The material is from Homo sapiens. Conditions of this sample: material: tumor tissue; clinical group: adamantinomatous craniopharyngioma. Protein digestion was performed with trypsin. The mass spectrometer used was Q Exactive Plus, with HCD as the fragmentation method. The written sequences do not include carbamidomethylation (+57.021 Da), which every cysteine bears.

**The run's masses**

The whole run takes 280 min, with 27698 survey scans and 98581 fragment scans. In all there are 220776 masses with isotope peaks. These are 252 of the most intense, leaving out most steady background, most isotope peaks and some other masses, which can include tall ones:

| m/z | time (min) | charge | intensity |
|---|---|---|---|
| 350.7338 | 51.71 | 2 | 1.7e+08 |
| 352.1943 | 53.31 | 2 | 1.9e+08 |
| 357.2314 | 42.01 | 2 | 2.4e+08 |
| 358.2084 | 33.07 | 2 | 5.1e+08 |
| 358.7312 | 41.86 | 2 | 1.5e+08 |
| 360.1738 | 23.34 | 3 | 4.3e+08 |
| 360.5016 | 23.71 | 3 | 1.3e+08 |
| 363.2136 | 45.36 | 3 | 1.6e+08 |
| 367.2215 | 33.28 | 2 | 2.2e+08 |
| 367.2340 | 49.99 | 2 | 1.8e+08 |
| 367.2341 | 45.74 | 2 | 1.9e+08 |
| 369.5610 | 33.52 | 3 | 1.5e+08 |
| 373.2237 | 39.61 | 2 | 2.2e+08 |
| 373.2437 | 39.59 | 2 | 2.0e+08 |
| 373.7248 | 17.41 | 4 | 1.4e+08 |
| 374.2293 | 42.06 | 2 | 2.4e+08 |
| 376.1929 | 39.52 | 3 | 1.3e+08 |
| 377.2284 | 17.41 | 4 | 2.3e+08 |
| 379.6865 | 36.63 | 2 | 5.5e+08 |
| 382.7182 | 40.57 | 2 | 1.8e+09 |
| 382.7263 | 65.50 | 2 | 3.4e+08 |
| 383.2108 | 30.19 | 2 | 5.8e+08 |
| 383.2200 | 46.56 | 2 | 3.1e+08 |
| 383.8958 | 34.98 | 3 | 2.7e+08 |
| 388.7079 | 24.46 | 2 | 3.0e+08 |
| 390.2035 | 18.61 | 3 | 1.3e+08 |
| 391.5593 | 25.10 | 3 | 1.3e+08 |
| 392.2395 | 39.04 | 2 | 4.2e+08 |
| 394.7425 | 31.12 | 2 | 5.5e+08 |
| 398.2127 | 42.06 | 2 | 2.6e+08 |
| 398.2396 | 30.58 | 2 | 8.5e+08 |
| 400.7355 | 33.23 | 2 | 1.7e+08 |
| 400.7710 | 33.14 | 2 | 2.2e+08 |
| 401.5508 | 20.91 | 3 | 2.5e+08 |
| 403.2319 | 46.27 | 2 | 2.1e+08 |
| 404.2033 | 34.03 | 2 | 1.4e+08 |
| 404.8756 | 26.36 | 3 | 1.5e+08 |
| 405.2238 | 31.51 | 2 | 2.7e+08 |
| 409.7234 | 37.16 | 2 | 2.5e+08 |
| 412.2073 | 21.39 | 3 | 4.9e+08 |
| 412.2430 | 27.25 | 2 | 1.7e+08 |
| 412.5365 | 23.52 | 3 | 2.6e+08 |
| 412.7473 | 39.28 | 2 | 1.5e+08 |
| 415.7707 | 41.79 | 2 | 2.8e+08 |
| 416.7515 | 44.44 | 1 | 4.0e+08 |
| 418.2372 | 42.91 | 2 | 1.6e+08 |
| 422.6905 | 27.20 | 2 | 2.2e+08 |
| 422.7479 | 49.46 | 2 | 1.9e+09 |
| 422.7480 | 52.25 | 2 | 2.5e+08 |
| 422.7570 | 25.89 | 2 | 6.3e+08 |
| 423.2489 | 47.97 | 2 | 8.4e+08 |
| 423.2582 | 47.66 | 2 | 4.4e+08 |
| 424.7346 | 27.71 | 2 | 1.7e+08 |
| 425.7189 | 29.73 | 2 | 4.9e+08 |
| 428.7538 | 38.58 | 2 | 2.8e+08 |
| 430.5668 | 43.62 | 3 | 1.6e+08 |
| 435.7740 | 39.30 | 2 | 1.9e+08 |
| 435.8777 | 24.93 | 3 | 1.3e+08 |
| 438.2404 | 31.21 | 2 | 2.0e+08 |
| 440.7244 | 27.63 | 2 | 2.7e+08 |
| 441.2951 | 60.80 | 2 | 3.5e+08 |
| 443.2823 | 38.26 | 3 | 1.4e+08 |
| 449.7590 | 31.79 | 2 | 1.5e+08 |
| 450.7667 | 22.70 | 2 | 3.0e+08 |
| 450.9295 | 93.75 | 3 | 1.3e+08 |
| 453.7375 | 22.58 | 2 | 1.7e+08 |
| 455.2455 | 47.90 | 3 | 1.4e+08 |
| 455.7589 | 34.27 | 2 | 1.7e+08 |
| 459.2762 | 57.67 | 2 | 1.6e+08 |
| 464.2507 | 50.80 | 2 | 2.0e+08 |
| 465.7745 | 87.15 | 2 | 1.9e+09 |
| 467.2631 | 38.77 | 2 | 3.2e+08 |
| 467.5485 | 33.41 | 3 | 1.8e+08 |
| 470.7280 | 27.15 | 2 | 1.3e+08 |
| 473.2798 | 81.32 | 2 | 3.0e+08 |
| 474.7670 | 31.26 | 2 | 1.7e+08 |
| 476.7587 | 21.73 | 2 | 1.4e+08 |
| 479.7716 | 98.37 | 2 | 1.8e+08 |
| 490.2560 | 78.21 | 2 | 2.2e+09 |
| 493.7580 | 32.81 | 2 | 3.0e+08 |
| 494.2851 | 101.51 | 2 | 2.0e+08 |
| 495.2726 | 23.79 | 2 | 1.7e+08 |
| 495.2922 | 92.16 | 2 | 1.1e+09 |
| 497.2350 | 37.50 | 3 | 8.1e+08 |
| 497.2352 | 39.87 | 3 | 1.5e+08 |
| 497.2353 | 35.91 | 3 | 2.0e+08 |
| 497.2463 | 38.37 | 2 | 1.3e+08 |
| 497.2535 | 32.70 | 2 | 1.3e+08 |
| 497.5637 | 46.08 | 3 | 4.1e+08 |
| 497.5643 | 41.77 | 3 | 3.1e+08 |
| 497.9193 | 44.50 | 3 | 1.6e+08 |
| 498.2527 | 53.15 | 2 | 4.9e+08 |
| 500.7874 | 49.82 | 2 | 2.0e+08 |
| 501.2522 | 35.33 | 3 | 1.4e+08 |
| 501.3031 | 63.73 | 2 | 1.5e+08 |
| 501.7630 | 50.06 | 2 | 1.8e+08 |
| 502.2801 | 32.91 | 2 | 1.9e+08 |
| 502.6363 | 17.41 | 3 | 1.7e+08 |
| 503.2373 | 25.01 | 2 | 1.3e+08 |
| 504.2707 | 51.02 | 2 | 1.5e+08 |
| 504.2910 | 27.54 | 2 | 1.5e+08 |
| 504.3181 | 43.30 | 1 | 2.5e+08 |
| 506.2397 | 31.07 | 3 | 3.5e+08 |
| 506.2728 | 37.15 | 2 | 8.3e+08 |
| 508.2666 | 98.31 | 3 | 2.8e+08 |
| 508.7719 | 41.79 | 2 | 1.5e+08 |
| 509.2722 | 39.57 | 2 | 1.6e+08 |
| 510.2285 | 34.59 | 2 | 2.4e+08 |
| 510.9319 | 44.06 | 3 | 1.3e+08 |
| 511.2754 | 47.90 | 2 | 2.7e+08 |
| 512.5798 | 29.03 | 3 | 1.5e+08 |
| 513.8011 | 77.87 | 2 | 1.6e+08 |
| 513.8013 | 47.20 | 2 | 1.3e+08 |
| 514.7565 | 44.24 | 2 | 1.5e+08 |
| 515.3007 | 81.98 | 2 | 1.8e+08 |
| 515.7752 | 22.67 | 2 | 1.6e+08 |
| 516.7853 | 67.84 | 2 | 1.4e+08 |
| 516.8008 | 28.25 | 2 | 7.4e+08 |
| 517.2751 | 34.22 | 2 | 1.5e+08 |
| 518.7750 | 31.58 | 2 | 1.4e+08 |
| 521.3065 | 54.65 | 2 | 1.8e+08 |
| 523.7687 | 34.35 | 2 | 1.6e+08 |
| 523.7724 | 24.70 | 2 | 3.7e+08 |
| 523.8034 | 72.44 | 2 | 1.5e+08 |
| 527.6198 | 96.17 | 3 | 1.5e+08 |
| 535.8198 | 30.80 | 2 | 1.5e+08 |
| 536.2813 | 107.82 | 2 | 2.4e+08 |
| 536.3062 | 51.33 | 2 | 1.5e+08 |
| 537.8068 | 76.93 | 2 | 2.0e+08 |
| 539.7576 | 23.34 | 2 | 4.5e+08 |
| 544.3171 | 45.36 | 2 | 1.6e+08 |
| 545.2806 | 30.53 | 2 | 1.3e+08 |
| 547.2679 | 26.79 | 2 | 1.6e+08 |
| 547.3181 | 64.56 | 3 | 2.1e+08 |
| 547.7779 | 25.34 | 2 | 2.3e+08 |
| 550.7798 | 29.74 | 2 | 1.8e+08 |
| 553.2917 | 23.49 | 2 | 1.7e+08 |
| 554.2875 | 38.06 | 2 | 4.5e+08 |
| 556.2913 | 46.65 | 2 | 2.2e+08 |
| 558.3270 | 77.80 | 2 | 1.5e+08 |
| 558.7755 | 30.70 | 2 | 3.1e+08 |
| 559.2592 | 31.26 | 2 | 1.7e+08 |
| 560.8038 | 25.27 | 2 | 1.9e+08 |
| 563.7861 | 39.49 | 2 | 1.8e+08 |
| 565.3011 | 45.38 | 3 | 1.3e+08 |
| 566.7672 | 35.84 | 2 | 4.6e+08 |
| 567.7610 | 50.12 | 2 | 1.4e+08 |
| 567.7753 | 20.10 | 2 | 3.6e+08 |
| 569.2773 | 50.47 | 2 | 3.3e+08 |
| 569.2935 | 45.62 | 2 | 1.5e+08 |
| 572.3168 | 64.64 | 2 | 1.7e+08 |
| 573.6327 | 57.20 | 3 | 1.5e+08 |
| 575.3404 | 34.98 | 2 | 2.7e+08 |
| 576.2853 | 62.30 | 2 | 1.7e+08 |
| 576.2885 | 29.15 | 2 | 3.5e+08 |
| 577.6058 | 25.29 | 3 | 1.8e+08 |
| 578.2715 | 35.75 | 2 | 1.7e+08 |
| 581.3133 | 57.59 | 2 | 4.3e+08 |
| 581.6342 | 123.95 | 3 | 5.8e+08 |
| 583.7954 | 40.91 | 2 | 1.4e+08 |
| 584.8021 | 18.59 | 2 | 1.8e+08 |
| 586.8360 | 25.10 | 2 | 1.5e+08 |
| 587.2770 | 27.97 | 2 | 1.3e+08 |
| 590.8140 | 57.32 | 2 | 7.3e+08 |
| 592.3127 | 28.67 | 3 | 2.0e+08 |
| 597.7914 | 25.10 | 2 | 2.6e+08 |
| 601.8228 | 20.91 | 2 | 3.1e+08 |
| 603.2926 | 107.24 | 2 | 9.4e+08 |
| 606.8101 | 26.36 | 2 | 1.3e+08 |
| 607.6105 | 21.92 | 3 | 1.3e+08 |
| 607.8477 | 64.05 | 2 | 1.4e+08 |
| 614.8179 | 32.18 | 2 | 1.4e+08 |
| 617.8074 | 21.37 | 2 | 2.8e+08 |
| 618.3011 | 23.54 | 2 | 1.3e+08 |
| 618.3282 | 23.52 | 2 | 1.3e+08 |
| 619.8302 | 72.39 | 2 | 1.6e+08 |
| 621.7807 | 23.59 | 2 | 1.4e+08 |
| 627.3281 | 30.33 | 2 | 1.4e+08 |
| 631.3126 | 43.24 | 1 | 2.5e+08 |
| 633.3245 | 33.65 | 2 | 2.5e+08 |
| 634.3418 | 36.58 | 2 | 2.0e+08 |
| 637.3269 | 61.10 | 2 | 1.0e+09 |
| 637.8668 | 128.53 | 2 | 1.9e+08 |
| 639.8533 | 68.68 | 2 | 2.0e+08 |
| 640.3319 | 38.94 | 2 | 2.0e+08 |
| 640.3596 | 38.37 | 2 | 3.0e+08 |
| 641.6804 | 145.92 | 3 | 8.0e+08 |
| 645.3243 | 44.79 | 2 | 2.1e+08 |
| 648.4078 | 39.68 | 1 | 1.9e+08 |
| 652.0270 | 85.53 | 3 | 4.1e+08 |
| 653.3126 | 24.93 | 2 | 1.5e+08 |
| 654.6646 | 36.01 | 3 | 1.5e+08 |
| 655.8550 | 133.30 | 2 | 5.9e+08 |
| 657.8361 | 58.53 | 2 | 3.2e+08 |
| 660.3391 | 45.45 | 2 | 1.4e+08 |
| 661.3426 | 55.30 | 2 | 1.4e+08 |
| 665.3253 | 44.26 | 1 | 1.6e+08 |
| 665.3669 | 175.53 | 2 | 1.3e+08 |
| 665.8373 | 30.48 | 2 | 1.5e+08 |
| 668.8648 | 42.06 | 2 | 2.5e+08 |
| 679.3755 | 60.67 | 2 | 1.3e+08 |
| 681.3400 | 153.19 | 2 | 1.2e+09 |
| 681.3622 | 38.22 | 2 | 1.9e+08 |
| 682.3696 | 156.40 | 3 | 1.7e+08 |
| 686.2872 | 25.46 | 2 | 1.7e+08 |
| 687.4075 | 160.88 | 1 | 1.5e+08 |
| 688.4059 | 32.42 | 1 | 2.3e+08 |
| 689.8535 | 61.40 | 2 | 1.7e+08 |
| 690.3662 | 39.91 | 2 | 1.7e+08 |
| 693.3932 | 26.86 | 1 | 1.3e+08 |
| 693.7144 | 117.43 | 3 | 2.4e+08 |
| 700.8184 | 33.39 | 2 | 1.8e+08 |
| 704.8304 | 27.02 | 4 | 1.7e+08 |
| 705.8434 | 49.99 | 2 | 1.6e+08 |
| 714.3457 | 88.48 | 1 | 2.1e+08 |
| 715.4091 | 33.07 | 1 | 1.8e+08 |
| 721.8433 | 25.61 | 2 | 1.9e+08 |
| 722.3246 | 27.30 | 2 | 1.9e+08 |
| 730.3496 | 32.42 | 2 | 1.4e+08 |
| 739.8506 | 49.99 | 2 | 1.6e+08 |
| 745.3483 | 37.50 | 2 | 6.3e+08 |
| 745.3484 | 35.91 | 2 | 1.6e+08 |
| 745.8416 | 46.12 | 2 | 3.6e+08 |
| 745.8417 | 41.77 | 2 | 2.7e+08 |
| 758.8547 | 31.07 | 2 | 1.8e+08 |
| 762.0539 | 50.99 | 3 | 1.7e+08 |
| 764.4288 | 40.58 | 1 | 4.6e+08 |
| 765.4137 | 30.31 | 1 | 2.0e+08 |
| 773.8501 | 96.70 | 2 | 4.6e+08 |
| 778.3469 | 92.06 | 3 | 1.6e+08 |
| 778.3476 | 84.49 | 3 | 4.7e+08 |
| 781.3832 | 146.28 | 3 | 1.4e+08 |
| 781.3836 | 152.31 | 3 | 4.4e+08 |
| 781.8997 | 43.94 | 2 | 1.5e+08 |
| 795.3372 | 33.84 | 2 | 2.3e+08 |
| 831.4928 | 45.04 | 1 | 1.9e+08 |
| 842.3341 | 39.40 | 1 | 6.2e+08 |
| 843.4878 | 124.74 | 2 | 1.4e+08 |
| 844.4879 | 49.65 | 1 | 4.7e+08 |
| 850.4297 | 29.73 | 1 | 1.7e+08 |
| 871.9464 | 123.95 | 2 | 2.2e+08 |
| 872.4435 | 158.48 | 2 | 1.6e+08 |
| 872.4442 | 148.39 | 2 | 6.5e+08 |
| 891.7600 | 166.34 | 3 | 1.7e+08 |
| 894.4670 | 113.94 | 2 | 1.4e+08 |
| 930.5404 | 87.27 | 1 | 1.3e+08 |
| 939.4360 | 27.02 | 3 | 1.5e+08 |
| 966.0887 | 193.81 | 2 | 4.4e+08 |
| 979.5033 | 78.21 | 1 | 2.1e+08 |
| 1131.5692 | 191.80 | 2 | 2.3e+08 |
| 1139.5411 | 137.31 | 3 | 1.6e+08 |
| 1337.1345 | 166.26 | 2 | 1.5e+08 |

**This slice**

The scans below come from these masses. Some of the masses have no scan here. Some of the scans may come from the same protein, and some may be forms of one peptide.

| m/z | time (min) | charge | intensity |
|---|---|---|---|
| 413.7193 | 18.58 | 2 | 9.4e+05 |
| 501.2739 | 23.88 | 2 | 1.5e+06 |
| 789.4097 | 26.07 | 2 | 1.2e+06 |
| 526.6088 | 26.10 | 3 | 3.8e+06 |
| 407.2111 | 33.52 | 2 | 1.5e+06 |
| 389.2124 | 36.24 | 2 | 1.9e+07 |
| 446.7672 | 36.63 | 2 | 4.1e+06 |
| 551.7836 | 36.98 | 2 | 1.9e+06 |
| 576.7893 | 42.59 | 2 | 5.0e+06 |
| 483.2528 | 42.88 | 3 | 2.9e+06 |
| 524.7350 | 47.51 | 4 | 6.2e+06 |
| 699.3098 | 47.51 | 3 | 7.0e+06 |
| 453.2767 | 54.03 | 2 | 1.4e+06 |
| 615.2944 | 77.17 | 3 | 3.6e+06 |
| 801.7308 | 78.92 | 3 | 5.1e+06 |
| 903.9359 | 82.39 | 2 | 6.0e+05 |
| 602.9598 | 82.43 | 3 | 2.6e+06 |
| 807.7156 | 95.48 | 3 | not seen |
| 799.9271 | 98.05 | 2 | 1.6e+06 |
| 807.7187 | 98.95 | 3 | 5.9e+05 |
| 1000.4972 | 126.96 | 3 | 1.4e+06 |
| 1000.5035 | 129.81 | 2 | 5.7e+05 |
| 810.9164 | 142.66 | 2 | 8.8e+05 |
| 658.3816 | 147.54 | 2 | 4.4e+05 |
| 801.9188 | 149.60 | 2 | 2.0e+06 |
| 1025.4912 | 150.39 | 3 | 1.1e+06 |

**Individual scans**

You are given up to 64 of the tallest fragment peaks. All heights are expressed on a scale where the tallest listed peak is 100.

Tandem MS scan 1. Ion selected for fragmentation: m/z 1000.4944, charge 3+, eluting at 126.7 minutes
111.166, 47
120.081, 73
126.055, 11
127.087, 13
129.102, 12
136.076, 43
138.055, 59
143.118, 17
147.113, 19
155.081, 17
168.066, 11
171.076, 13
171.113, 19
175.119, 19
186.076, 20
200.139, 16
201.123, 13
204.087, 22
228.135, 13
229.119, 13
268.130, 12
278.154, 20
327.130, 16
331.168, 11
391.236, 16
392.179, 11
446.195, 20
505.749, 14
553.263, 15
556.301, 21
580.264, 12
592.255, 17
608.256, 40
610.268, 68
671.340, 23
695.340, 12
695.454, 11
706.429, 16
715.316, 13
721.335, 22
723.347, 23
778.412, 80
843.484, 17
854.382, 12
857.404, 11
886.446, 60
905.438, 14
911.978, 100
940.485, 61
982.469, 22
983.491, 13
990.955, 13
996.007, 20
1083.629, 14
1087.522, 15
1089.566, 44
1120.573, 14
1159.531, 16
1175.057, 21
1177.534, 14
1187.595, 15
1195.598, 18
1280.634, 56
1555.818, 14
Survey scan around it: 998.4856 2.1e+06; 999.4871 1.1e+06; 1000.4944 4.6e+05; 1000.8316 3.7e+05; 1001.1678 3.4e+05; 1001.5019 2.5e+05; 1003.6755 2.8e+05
Best candidate: GLDGPP(+15.99)GPDGLQGPP(+15.99)GPP(+15.99)GTSSVAHGFLITR
Estimated probability: 35%
From: Collagen alpha-5(IV) chain (COL4A5, P29400), if the peptide is right
Matched peaks: 911.978 (y18^2+), 778.412 (y15^2+), 120.081 (F immonium), 940.485 (y19^2+), 1280.634 (y26^2+), 1089.566 (y22^2+), 996.007 (y20-NH3^2+), 175.119 (y1), 171.113 (b2), 1195.598 (y24^2+), 843.484 (y7), 143.118 (a2), 1159.531 (b13-H2O), 327.130 (int(GPDG)), 706.429 (y6), 553.263 (b6), 1555.818 (y15), 1177.534 (b13), 268.130 (b3-H2O)

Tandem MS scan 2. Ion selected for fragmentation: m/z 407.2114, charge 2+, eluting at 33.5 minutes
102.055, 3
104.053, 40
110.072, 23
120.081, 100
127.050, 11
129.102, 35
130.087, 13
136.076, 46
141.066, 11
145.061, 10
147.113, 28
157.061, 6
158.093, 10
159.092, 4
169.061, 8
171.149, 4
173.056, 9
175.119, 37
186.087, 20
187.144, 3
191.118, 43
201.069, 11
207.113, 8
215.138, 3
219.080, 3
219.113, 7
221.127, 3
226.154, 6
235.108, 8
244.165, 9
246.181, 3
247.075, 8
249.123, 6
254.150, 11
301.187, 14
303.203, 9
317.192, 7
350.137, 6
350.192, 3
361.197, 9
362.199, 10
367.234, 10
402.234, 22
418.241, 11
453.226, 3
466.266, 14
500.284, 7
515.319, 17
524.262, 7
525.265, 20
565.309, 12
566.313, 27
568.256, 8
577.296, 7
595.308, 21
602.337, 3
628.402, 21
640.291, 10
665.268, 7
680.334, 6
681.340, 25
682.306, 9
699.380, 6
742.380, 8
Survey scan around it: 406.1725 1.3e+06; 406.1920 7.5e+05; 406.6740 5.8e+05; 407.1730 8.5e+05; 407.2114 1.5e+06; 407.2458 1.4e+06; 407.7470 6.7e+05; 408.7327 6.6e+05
Best candidate: AFEYGVK
Estimated probability: 99%
From: Neuroendocrine convertase 1 (PCSK1, P29120)
Matched peaks: 120.081 (F immonium), 136.076 (Y immonium), 191.118 (a2), 129.102 (y1-H2O), 147.113 (y1), 595.308 (y5), 466.266 (y4), 130.087 (y1-NH3), 303.203 (y3), 742.380 (y6), 219.113 (b2), 577.296 (y5-H2O), 350.137 (int(EYG)), 246.181 (y2), 102.055 (E immonium)

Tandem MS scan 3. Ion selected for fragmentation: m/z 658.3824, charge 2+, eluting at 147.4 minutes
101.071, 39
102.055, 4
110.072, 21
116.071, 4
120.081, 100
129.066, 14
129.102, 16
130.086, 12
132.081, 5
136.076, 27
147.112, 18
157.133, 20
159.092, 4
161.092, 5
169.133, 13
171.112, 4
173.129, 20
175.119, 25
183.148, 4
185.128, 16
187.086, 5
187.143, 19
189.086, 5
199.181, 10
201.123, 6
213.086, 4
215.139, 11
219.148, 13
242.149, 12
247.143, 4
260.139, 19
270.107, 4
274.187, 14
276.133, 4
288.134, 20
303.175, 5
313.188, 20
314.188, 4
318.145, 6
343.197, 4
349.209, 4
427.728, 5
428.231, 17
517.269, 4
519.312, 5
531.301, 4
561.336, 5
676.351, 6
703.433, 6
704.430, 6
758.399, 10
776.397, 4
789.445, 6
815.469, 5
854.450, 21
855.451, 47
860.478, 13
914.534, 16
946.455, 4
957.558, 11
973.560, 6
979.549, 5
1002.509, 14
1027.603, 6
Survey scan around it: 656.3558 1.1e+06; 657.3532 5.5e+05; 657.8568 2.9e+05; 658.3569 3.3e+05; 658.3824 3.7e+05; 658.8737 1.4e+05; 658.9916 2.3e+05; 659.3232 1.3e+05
Best candidate: TLQLALDLVSSR
Estimated probability: 90%
From: Coatomer subunit beta (COPB1, P53618)
Matched peaks: 101.071 (Q immonium), 175.119 (y1), 187.143 (a2), 860.478 (y8), 215.139 (b2), 789.445 (y7), 973.560 (y9), 676.351 (y6), 561.336 (y5), 343.197 (b3)

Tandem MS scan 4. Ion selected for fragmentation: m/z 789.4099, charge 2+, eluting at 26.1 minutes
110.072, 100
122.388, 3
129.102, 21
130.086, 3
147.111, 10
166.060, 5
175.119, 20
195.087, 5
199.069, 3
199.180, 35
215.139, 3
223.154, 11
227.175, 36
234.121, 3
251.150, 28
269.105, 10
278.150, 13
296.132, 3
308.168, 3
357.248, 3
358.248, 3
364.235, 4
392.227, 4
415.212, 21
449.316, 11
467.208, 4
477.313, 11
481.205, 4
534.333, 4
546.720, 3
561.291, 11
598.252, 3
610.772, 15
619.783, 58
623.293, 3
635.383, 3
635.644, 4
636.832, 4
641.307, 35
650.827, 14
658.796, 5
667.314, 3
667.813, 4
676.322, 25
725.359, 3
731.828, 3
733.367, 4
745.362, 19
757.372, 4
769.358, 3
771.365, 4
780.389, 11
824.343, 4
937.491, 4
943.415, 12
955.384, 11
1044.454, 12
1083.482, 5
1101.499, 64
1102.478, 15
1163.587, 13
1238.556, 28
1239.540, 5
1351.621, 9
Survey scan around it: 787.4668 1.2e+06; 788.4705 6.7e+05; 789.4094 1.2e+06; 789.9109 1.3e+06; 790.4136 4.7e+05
Best candidate: LILHGTSSQPEHMK
Estimated probability: 99%
From: Neuroendocrine convertase 1 (PCSK1, P29120)
Matched peaks: 110.072 (H immonium), 1101.499 (y10), 619.783 (y11^2+), 227.175 (b2), 199.180 (a2), 641.307 (y5), 251.150 (int(LH)), 1238.556 (y11), 676.322 (y12^2+), 129.102 (y1-H2O), 415.212 (y3), 610.772 (y11-H2O^2+), 650.827 (b12^2+), 1163.587 (b11), 278.150 (y2), 943.415 (y8), 1044.454 (y9), 477.313 (b4), 449.316 (a4), 780.389 (prec-H2O^2+), 223.154 (int(LH-CO)), 147.111 (y1), 269.105 (int(HM)), 1351.621 (y12), 1083.482 (y10-H2O), 195.087 (int(HG)), 534.333 (b5), 667.813 (y12-NH3^2+), 937.491 (b9), 635.383 (b6), 667.314 (y12-H2O^2+), 769.358 (y6), 623.293 (y5-H2O), 308.168 (int(LHG)), 296.132 (int(HGT)), 130.086 (y1-NH3)

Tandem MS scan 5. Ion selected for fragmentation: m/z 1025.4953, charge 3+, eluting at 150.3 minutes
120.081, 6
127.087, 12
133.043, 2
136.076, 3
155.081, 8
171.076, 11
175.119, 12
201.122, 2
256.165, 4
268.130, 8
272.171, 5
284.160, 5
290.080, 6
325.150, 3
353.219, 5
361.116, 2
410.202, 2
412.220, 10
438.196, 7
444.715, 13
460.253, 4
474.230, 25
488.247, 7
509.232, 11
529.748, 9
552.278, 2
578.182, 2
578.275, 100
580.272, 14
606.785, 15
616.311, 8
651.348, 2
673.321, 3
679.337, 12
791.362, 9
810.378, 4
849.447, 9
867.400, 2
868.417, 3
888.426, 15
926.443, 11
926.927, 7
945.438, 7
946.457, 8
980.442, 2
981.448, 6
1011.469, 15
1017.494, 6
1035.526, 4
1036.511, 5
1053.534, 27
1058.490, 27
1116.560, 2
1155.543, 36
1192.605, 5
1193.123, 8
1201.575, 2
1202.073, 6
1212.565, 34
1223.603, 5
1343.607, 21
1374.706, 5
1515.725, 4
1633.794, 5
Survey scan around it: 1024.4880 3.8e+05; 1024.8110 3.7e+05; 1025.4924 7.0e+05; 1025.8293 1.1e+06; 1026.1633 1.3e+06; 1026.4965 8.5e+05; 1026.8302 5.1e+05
Best candidate: GFP(+15.99)GIQGP(+15.99)PGLP(+15.99)GPP(+15.99)GAAVMGPP(+15.99)GPP(+15.99)GFP(+15.99)GER
Estimated probability: 35%
From: Collagen alpha-5(IV) chain (COL4A5, P29400), if the peptide is right
Matched peaks: 578.275 (y11^2+), 1155.543 (y11), 1212.565 (y12), 1053.534 (b11), 1058.490 (y10), 474.230 (y4), 1343.607 (y13), 606.785 (y12^2+), 888.426 (y8), 1011.469 (y21^2+), 444.715 (y8^2+), 175.119 (y1), 127.087 (int(PG-CO)), 171.076 (int(P(+15.99)G)), 509.232 (int(P(+15.99)GPP(+15.99)GA)), 926.443 (y19^2+), 412.220 (int(P(+15.99)GIQ)), 791.362 (y7), 529.748 (y10^2+), 616.311 (b6), 155.081 (int(PG)), 268.130 (int(GP(+15.99)P)), 488.247 (b5), 945.438 (y9), 438.196 (int(P(+15.99)GPP(+15.99)G)), 120.081 (F immonium), 1202.073 (y25^2+ iso1), 1223.603 (b13), 1036.511 (b11-NH3), 284.160 (int(P(+15.99)GI)), 1035.526 (b11-H2O), 460.253 (a5), 325.150 (int(GP(+15.99)PG)), 1201.575 (y25^2+), 410.202 (int(PP(+15.99)GAA))

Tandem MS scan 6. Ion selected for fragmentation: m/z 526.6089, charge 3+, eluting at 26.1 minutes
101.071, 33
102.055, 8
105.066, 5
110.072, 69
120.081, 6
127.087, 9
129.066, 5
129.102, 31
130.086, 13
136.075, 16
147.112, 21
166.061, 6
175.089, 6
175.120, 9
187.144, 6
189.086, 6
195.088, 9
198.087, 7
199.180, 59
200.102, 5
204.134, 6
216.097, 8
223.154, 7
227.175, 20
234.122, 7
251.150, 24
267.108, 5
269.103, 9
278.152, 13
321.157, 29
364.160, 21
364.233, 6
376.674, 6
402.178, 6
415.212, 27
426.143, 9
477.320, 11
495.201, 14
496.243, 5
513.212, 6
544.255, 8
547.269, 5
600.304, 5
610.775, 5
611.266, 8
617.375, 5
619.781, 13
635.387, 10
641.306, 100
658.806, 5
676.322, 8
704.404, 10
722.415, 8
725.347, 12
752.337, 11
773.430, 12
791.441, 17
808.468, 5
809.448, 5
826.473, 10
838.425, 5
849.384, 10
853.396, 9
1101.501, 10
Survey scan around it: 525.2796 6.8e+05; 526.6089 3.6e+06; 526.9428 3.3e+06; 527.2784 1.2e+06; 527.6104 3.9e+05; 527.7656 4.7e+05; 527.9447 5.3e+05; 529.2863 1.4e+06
Same neutral mass as scan 4, at another charge and at about the same time. Shared peaks include scan 4's b6, y1, y2, y3, y5, y10, y11^2+ and y12^2+.
Best candidate: LILHGTSSQPEHMK
Estimated probability: 99%
From: Neuroendocrine convertase 1 (PCSK1, P29120)
Matched peaks: 641.306 (y5), 110.072 (H immonium), 199.180 (a2), 101.071 (Q immonium), 129.102 (y1-H2O), 321.157 (y5^2+), 415.212 (y3), 251.150 (int(LH)), 147.112 (y1), 364.160 (int(PEH)), 227.175 (b2), 791.441 (b8-H2O), 495.201 (int(PEHM)), 619.781 (y11^2+), 130.086 (y1-NH3), 278.152 (y2), 477.320 (b4), 752.337 (y6-NH3), 1101.501 (y10), 704.404 (b7-H2O), 635.387 (b6), 195.088 (int(HG)), 544.255 (y4), 102.055 (E immonium), 216.097 (int(SQ)), 611.266 (y11-NH3^2+), 722.415 (b7), 676.322 (y12^2+), 223.154 (int(LH-CO)), 198.087 (int(SQ-H2O)), 189.086 (int(TS)), 364.233 (int(ILH)), 376.674 (y6-NH3^2+), 267.108 (int(EH)), 610.775 (y11-H2O^2+), 809.448 (b8), 617.375 (b6-H2O)

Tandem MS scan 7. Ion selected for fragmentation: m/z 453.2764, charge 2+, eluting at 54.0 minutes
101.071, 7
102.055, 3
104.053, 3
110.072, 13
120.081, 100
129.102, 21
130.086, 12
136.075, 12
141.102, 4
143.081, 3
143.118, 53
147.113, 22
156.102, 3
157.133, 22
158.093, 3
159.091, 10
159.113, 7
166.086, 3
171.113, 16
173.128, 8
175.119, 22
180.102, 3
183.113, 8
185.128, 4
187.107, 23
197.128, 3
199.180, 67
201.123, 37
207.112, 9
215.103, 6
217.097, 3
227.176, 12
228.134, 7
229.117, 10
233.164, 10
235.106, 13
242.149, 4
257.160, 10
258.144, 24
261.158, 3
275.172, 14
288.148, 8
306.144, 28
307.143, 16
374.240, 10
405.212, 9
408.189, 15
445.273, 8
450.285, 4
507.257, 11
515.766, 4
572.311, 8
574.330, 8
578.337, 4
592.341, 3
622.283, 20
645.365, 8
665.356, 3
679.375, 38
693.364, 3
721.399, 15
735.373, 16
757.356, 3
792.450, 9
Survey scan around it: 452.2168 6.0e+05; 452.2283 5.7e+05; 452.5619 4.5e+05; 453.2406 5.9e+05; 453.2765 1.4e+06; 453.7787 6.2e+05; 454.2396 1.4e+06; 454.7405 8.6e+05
Best candidate: IISFAVQK
Estimated probability: 99%
From: Nesprin-1 (SYNE1, Q8NF91)
Matched peaks: 120.081 (F immonium), 199.180 (a2), 679.375 (y6), 306.144 (int(SFA)), 258.144 (y2-NH3), 147.113 (y1), 129.102 (y1-H2O), 275.172 (y2), 130.086 (y1-NH3), 227.176 (b2), 374.240 (y3), 257.160 (y2-H2O), 792.450 (y7), 405.212 (int(SFAV)), 445.273 (y4), 101.071 (Q immonium), 592.341 (y5)
Probably co-isolated: GLLDVTCK (2+), giving 171.113 (b2), 307.143 (y2), 408.189 (y3), 507.257 (y4), 622.283 (y5), 735.373 (y6)

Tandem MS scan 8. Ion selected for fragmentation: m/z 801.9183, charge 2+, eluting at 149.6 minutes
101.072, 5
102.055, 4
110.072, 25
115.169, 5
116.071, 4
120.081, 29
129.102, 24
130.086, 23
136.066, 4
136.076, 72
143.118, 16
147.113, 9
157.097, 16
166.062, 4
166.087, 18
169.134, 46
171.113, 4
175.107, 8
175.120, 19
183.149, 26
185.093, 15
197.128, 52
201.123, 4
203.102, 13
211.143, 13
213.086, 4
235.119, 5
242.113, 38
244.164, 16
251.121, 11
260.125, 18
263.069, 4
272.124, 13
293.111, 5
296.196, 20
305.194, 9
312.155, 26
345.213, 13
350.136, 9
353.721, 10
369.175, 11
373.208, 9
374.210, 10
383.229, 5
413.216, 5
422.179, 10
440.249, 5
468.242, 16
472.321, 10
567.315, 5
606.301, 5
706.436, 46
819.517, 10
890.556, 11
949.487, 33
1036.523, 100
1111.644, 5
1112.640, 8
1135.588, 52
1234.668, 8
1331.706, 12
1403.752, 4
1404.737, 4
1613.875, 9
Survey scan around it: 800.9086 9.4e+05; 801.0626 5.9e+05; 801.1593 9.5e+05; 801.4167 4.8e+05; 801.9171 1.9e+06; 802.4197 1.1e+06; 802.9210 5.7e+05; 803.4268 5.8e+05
Best candidate: GVDPVVSFPVALSCR
Estimated probability: 99%
From: Lutropin subunit beta (LHB, P01229)
Matched peaks: 1036.523 (y9), 1135.588 (y10), 949.487 (y8), 120.081 (F immonium), 312.155 (int(VDP)), 129.102 (a2), 296.196 (int(PVV)), 175.120 (y1), 468.242 (b5), 157.097 (b2), 272.124 (b3), 1331.706 (y12), 369.175 (b4), 422.179 (y3), 1234.668 (y11), 440.249 (a5), 383.229 (int(PVVS)), 606.301 (y5), 567.315 (b6)
Probably co-isolated: TTGIVM(+15.99)DSGDGVTHTVPIYEGYALPHAILR (4+), giving 203.102 (b2), 260.125 (b3), 373.208 (b4), 472.321 (y4), 706.436 (y6), 819.517 (y7), 890.556 (y8)

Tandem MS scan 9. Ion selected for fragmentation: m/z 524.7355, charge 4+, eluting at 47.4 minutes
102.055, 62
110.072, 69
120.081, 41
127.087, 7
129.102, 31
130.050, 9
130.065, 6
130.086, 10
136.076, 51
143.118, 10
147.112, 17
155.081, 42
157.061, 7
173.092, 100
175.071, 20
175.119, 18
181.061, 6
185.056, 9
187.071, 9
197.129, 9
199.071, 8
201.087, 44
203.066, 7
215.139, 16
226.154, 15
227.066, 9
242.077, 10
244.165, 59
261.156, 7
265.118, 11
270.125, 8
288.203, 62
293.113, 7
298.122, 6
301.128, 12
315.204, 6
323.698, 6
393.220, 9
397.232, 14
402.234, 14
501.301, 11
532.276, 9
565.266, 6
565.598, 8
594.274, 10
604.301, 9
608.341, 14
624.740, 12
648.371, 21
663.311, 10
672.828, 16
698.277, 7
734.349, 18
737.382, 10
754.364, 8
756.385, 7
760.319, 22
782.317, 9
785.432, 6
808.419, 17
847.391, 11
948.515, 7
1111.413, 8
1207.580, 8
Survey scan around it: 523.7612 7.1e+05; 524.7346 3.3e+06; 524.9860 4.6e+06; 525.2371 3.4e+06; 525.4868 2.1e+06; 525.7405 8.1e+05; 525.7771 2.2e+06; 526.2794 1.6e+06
Best candidate: AEDSGEYHCVYHFVSAPK
Estimated probability: 99%
From: Neuroplastin (NPTN, Q9Y639)
Matched peaks: 173.092 (a2), 110.072 (H immonium), 102.055 (E immonium), 244.165 (y2), 136.076 (Y immonium), 201.087 (b2), 120.081 (F immonium), 129.102 (y1-H2O), 648.371 (y6), 175.071 (int(DS-CO)), 147.112 (y1), 672.828 (y11^2+), 226.154 (y2-H2O), 402.234 (y4), 301.128 (int(YH)), 847.391 (y14^2+), 265.118 (int(EY-CO)), 501.301 (y5), 130.086 (y1-NH3), 594.274 (y15^3+), 187.071 (int(GE)), 604.301 (y10^2+), 393.220 (y7^2+), 185.056 (int(DS-H2O)), 754.364 (y12^2+), 565.598 (y14^3+ iso1), 1207.580 (y10), 203.066 (int(DS)), 293.113 (int(EY)), 315.204 (y3), 565.266 (y14^3+), 785.432 (y7)

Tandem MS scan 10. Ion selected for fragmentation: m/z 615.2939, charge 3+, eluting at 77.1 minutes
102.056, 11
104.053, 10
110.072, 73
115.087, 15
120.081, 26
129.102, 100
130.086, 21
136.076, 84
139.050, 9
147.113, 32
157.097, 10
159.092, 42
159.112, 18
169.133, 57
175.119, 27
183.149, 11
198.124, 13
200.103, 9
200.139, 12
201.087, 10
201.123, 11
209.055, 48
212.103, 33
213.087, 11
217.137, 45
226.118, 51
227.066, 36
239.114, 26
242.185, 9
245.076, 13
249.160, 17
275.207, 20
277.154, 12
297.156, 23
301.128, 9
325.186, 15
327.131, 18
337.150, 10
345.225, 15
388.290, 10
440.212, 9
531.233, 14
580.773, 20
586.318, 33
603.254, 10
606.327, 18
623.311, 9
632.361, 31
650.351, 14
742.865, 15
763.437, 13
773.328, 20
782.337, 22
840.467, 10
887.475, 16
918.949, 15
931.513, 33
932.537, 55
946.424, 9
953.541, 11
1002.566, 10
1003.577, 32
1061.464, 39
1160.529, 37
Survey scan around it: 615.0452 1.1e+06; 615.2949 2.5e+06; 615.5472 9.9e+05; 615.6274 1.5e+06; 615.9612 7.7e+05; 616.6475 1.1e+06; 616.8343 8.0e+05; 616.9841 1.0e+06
Best candidate: IMDPNIVGS(+27.99)EHYDVAR
Estimated probability: 35%
From: ATP synthase F(1) complex subunit beta, mitochondrial (ATP5F1B, P06576), if the peptide is right
Matched peaks: 136.076 (Y immonium), 110.072 (H immonium), 217.137 (a2), 1061.464 (y9), 1160.529 (y10), 175.119 (y1), 580.773 (y10^2+), 327.131 (int(DPN)), 742.865 (y13^2+), 325.186 (int(PNI)), 345.225 (y3), 531.233 (y9^2+), 102.056 (E immonium), 104.053 (M immonium), 440.212 (int(DPNI)), 623.311 (y5)

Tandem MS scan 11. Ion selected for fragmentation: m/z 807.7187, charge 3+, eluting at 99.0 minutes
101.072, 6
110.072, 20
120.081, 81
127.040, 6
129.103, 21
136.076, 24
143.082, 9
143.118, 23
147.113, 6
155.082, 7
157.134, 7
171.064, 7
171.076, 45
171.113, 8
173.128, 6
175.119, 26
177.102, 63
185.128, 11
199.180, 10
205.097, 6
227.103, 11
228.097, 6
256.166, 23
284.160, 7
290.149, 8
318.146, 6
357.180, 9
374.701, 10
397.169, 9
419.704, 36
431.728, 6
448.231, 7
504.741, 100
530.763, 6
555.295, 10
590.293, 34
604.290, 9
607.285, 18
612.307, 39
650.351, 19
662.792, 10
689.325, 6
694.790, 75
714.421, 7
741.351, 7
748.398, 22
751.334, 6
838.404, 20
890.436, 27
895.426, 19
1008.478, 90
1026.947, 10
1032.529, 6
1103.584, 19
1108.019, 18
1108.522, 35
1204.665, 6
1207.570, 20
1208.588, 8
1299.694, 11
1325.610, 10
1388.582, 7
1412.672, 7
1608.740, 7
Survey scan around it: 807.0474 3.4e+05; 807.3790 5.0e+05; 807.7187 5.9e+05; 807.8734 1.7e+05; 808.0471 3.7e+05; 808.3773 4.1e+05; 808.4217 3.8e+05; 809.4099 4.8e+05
Best candidate: GLYCLSLDHPGRSRSTSQDDR via the M+1 peak
Estimated probability: 25%
From: Fanconi anemia core complex-associated protein 100 (FAAP100, Q0VG06), if the peptide is right
Matched peaks: 1008.478 (b18^2+), 175.119 (y1), 136.076 (Y immonium), 143.118 (a2), 110.072 (H immonium), 1207.570 (y10), 607.285 (b5), 604.290 (y10^2+), 171.113 (b2), 290.149 (y2), 741.351 (y13-NH3^2+), 101.072 (Q immonium)

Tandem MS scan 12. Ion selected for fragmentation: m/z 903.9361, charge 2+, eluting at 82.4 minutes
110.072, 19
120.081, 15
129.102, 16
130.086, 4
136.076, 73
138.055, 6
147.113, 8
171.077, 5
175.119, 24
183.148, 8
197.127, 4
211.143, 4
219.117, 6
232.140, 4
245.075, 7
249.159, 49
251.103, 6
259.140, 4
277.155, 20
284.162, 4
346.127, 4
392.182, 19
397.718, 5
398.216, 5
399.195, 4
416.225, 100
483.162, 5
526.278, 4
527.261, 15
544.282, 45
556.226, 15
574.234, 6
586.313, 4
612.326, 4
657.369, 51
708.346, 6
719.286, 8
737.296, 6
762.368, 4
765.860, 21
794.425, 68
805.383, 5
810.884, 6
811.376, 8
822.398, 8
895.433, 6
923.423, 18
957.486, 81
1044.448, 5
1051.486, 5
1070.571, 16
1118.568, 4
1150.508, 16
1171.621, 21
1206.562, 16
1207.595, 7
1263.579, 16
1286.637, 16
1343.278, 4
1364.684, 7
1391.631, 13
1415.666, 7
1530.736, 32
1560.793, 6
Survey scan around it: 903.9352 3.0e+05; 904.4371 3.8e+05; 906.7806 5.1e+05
Best candidate: YLDEDTIYHLQPSGR
Estimated probability: 99%
From: S-adenosylmethionine synthase isoform type-2 (MAT2A, P31153)
Matched peaks: 416.225 (y4), 957.486 (y8), 136.076 (Y immonium), 794.425 (y7), 657.369 (y6), 249.159 (a2), 544.282 (y5), 1530.736 (y13), 175.119 (y1), 1171.621 (y10), 765.860 (y13^2+), 277.155 (b2), 392.182 (b3), 110.072 (H immonium), 1070.571 (y9), 1150.508 (b9), 1286.637 (y11), 1263.579 (b10), 527.261 (y5-NH3), 1391.631 (b11), 719.286 (b6-H2O), 822.398 (y14^2+), 245.075 (int(DE)), 1415.666 (y12), 895.433 (prec-NH3^2+), 708.346 (y12^2+), 737.296 (b6), 398.216 (y4-H2O), 397.718 (y7^2+), 399.195 (y4-NH3), 586.313 (y10^2+), 232.140 (y2), 259.140 (b2-H2O), 526.278 (y5-H2O)

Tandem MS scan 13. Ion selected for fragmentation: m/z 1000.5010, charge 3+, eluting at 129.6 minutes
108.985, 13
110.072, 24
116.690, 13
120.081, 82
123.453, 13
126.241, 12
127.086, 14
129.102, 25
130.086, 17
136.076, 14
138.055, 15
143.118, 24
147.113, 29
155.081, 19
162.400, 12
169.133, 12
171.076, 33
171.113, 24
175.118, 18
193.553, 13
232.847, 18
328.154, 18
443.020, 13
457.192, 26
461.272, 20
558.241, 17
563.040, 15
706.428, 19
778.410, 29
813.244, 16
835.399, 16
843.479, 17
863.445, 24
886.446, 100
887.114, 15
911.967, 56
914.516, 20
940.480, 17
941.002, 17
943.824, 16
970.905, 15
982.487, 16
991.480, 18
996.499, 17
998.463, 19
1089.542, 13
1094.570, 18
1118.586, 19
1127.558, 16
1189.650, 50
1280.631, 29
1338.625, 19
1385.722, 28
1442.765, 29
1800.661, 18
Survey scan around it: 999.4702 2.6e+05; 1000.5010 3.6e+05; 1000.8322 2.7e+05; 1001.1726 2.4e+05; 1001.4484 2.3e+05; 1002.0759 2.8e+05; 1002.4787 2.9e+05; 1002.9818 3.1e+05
Best candidate: GLDGPP(+15.99)GPDGLQGPP(+15.99)GPP(+15.99)GTSSVAHGFLITR
Estimated probability: 25%
Other contenders: GLDGPP(+15.99)GPDGLQGPP(+15.99)GP(+15.99)PGTSSVAHGFLITR (10%)
Too few site-determining ions to place the modification firmly.
From: Collagen alpha-5(IV) chain (COL4A5, P29400), if the peptide is right
Matched peaks under the best match: 120.081 (F immonium), 911.967 (y18^2+), 778.410 (y15^2+), 1280.631 (y26^2+), 110.072 (H immonium), 863.445 (y17^2+), 143.118 (a2), 171.113 (b2), 914.516 (y8), 706.428 (y6), 175.118 (y1), 940.480 (y19^2+), 843.479 (y7)

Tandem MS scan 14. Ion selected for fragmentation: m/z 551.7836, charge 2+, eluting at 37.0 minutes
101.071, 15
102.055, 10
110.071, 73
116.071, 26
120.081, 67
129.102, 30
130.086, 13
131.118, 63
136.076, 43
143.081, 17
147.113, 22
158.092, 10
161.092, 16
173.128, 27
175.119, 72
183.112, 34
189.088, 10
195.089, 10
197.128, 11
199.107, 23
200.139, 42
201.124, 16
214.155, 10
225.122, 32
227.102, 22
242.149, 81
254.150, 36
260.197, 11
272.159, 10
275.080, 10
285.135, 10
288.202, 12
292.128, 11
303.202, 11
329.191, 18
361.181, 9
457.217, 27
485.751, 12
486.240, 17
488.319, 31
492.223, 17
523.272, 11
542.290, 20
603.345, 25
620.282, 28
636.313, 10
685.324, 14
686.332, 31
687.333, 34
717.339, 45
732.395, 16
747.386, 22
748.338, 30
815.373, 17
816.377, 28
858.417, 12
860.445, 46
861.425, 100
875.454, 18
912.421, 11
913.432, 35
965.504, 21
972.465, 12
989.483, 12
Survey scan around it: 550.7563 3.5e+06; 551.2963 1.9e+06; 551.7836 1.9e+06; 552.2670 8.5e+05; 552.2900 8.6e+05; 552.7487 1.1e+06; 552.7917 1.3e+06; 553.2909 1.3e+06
Best candidate: IQLQQMGER
Estimated probability: 90%
From: Nesprin-1 (SYNE1, Q8NF91)
Matched peaks: 861.425 (y7), 242.149 (b2), 175.119 (y1), 225.122 (b2-NH3), 748.338 (y6), 620.282 (y5), 492.223 (y4), 486.240 (y8-H2O^2+), 101.071 (Q immonium), 972.465 (y8-NH3), 989.483 (y8), 158.092 (y1-NH3), 102.055 (E immonium), 214.155 (a2), 361.181 (y3)

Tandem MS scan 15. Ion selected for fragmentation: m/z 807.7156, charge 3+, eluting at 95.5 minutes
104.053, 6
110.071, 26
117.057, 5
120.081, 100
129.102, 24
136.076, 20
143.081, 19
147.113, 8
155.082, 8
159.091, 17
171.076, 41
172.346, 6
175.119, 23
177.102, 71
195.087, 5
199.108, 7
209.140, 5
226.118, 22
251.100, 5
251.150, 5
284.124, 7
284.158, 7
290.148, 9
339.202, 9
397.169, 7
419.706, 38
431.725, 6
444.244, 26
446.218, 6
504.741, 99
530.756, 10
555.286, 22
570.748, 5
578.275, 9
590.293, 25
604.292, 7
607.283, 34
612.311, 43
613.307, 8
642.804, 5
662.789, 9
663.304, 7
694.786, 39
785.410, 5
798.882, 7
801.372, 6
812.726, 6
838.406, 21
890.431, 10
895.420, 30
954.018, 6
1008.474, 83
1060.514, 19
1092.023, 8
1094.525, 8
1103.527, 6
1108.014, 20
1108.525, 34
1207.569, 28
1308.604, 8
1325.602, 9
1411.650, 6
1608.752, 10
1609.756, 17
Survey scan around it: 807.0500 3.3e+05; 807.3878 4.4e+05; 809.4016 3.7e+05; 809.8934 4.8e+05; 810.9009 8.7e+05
Best candidate: unassigned

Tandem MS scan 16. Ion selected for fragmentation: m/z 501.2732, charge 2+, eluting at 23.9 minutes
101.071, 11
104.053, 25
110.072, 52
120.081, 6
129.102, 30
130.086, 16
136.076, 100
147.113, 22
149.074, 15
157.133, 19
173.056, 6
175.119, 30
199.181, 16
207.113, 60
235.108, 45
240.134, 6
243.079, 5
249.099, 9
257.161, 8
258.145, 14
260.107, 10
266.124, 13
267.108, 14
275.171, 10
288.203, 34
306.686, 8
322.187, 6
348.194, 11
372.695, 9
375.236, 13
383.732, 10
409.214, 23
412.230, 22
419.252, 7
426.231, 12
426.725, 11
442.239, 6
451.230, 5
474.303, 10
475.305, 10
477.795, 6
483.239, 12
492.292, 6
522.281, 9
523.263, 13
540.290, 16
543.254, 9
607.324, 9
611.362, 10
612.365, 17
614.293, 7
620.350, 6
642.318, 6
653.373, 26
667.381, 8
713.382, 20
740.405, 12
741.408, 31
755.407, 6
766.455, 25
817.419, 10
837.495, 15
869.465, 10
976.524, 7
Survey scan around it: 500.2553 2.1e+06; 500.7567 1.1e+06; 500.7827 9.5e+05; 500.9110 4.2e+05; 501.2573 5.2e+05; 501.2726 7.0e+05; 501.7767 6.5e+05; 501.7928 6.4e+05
Best candidate: AIHEYLQK
Estimated probability: 99%
From: Nesprin-1 (SYNE1, Q8NF91)
Matched peaks: 136.076 (Y immonium), 110.072 (H immonium), 129.102 (y1-H2O), 409.214 (y6^2+), 147.113 (y1), 157.133 (a2), 130.086 (y1-NH3), 258.145 (y2-NH3), 101.071 (Q immonium), 817.419 (y6), 275.171 (y2), 543.254 (int(IHEY)), 257.161 (y2-H2O), 614.293 (b5), 322.187 (b3), 451.230 (b4)
Probably co-isolated: YALIQHQK (2+), giving 235.108 (b2), 348.194 (b3), 412.230 (y3), 540.290 (y4), 653.373 (y5), 766.455 (y6), 837.495 (y7)

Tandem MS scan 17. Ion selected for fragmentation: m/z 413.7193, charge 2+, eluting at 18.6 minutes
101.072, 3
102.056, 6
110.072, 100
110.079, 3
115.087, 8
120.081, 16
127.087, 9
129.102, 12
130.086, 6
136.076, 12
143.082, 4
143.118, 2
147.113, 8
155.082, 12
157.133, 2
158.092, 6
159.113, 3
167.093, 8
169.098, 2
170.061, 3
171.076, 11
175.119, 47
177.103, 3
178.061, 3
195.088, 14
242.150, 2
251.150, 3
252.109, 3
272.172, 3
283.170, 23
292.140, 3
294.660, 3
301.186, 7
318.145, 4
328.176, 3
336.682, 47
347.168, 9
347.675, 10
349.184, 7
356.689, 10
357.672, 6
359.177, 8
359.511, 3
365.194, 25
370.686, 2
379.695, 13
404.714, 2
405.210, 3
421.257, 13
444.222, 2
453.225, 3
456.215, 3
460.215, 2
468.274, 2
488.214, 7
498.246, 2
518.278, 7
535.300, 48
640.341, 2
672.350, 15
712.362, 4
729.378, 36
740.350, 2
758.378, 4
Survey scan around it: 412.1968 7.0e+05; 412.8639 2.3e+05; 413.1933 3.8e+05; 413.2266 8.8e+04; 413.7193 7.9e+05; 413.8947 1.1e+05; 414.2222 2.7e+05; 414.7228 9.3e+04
Best candidate: PGHNFVR
Estimated probability: 95%
From: Protein YIPF2 (YIPF2, Q9BWQ6)
Matched peaks: 110.072 (H immonium), 535.300 (y4), 336.682 (y5^2+), 175.119 (y1), 729.378 (y6), 365.194 (y6^2+), 120.081 (F immonium), 672.350 (y5), 195.088 (int(GH)), 421.257 (y3), 155.082 (b2), 127.087 (a2), 167.093 (int(GH-CO)), 518.278 (y4-NH3), 158.092 (y1-NH3), 252.109 (int(HN)), 292.140 (b3), 405.210 (prec-NH3^2+), 498.246 (int(HNFV)), 404.714 (prec-H2O^2+)

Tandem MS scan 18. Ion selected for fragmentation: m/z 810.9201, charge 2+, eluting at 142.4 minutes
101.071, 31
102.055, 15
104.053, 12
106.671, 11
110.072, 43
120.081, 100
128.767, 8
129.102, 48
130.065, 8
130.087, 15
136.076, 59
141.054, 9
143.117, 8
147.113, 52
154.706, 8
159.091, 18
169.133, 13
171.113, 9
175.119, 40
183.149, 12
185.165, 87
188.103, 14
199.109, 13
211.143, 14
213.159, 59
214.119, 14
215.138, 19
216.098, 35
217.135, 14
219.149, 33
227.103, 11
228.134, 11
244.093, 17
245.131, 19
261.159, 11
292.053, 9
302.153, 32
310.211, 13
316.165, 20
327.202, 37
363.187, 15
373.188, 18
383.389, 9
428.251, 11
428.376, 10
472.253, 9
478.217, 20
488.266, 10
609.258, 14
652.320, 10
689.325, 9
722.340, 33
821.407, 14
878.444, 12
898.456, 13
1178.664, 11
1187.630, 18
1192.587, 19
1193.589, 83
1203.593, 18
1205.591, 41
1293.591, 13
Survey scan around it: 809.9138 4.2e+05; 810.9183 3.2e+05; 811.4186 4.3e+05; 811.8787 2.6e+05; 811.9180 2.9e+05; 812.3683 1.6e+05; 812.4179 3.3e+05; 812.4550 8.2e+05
Best candidate: IVNTPFQVLMN(+0.98)SEK
Estimated probability: 99%
From: Transmembrane 9 superfamily member 4 (TM9SF4, Q92544)
Matched peaks: 120.081 (F immonium), 185.165 (a2), 1193.589 (y10), 213.159 (b2), 147.113 (y1), 129.102 (y1-H2O), 327.202 (b3), 722.340 (y6), 101.071 (Q immonium), 478.217 (y4), 373.188 (int(PFQ)), 102.055 (E immonium), 130.087 (y1-NH3), 363.187 (y3), 609.258 (y5), 821.407 (y7), 104.053 (M immonium), 428.251 (b4), 472.253 (int(PFQV))

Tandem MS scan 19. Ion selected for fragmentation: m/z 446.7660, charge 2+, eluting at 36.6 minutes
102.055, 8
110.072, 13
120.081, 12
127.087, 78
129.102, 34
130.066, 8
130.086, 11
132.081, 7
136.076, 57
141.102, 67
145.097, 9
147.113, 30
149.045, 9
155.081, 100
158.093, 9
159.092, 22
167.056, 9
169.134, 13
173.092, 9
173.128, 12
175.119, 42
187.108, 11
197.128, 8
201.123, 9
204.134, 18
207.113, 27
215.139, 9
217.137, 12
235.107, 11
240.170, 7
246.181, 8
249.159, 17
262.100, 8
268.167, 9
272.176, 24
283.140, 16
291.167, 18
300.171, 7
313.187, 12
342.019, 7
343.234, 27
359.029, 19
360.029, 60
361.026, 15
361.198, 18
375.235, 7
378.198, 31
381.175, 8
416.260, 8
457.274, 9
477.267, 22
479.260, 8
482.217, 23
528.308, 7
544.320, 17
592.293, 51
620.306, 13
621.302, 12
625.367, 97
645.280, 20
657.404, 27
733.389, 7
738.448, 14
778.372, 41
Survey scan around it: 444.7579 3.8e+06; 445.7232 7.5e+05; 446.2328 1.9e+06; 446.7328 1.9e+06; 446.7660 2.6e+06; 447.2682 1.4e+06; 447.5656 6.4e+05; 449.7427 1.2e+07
Best candidate: GPLPANPVK
Estimated probability: 99%
From: Dipeptidyl peptidase 2 (DPP7, Q9UHL4)
Matched peaks: 155.081 (b2), 625.367 (y6), 127.087 (a2), 129.102 (y1-H2O), 147.113 (y1), 343.234 (y3), 283.140 (int(PAN)), 738.448 (y7), 313.187 (y6^2+), 130.086 (y1-NH3), 457.274 (y4), 268.167 (b3), 246.181 (y2), 479.260 (int(PANPV)), 240.170 (a3), 528.308 (y5)

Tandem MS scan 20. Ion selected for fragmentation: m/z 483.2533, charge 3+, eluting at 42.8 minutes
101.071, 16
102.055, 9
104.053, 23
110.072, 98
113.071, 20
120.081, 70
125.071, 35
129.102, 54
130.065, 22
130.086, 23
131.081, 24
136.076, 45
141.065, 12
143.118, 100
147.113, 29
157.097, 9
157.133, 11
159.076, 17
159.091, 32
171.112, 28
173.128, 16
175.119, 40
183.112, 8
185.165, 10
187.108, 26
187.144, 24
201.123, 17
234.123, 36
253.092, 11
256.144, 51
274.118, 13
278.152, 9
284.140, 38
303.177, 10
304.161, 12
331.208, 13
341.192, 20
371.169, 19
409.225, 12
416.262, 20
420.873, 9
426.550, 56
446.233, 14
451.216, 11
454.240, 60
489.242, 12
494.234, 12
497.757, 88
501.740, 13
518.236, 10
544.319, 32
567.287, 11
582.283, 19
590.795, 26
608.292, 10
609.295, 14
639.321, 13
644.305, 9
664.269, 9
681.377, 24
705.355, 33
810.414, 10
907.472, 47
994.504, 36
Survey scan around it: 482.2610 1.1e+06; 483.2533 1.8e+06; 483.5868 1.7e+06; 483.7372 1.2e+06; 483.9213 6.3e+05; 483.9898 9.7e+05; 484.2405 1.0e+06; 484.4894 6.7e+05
Best candidate: AVPWSPEHQLQR
Estimated probability: 99%
From: Amine oxidase [copper-containing] 3 (AOC3, Q16853)
Matched peaks: 143.118 (a2), 110.072 (H immonium), 497.757 (y8^2+), 454.240 (b4), 426.550 (y10^3+), 256.144 (int(PW-CO)), 907.472 (y7), 175.119 (y1), 284.140 (int(PW)), 994.504 (y8), 544.319 (y4), 159.091 (W immonium), 171.112 (b2), 590.795 (y9^2+), 681.377 (y5), 416.262 (y3), 341.192 (y5^2+), 371.169 (int(PWS)), 582.283 (y9-NH3^2+), 101.071 (Q immonium), 274.118 (int(WS)), 639.321 (y10^2+), 489.242 (y8-NH3^2+), 810.414 (y6), 303.177 (y2), 102.055 (E immonium)

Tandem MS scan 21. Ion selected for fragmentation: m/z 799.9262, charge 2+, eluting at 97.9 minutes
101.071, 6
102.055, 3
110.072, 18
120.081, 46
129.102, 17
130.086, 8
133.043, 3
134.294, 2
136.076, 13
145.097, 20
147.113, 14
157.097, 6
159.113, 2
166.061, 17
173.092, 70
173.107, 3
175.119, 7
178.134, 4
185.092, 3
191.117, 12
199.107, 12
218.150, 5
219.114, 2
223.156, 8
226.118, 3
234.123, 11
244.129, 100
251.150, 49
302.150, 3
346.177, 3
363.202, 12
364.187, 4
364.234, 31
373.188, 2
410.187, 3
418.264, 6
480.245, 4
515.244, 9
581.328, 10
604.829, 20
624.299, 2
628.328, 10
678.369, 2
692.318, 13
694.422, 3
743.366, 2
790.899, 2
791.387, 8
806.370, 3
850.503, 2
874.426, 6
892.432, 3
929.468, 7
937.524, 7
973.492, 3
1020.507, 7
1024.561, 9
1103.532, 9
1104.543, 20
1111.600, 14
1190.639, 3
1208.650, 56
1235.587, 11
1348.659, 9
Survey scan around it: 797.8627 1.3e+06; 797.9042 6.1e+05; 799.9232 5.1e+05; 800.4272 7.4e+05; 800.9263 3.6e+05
Best candidate: TAAFPSSSGVIYTVAK
Estimated probability: 99%
From: Nesprin-1 (SYNE1, Q8NF91)
Matched peaks: 244.129 (b3), 173.092 (b2), 1208.650 (y12), 120.081 (F immonium), 604.829 (y12^2+), 145.097 (a2), 129.102 (y1-H2O), 147.113 (y1), 1111.600 (y11), 136.076 (Y immonium), 191.117 (int(AF-CO)), 581.328 (y5), 1024.561 (y10), 515.244 (int(PSSSGV)), 130.086 (y1-NH3), 418.264 (y4), 157.097 (int(GV)), 218.150 (y2), 364.187 (int(YTV)), 806.370 (b9), 226.118 (b3-H2O), 185.092 (int(PS)), 1190.639 (y12-H2O), 346.177 (int(YTV-H2O)), 373.188 (b4-H2O), 850.503 (y8), 678.369 (y13^2+), 219.114 (int(AF))

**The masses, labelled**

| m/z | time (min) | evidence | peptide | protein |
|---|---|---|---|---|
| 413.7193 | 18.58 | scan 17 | PGHNFVR | YIPF2 |
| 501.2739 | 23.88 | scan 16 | AIHEYLQK | SYNE1 |
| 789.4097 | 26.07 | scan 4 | LILHGTSSQPEHMK | PCSK1 |
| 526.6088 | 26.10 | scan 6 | LILHGTSSQPEHMK | PCSK1 |
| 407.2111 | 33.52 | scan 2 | AFEYGVK | PCSK1 |
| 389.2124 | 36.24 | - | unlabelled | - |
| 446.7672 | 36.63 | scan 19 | GPLPANPVK | DPP7 |
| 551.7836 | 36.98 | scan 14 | IQLQQMGER | SYNE1 |
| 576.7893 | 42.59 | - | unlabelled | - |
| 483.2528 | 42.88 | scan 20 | AVPWSPEHQLQR | AOC3 |
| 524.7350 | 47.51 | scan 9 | AEDSGEYHCVYHFVSAPK | NPTN |
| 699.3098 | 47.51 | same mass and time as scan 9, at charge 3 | AEDSGEYHCVYHFVSAPK | NPTN |
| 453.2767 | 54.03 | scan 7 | IISFAVQK | SYNE1 |
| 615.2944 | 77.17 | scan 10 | IMDPNIVGS(+27.99)EHYDVAR (only a guess) | ATP5F1B, if the peptide is right |
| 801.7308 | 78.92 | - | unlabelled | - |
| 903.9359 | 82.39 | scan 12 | YLDEDTIYHLQPSGR | MAT2A |
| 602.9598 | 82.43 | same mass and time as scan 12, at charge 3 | YLDEDTIYHLQPSGR | MAT2A |
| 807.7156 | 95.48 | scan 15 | unlabelled | - |
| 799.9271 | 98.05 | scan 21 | TAAFPSSSGVIYTVAK | SYNE1 |
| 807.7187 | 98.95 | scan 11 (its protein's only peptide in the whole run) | GLYCLSLDHPGRSRSTSQDDR via the M+1 peak (only a guess) | FAAP100, if the peptide is right (rests on one peptide) |
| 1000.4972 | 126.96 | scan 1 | GLDGPP(+15.99)GPDGLQGPP(+15.99)GPP(+15.99)GTSSVAHGFLITR (only a guess) | COL4A5, if the peptide is right |
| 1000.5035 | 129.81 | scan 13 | GLDGPP(+15.99)GPDGLQGPP(+15.99)GPP(+15.99)GTSSVAHGFLITR (only a guess) | COL4A5, if the peptide is right |
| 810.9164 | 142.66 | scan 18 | IVNTPFQVLMN(+0.98)SEK | TM9SF4 |
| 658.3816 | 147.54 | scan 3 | TLQLALDLVSSR | COPB1 |
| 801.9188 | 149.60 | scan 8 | GVDPVVSFPVALSCR | LHB |
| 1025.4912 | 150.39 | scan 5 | GFP(+15.99)GIQGP(+15.99)PGLP(+15.99)GPP(+15.99)GAAVMGPP(+15.99)GPP(+15.99)GFP(+15.99)GER (only a guess) | COL4A5, if the peptide is right |

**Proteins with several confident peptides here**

- Scans 2, 4 and 6: 2 peptides of Neuroendocrine convertase 1 (PCSK1, P29120). These scans cover residues 287-293 and 589-602 of its 753 residues.
- Scans 7, 14, 16 and 21: 4 peptides of Nesprin-1 (SYNE1, Q8NF91). These scans cover residues 6651-6658, 6945-6952, 7834-7842 and 8021-8036 of its 8797 residues.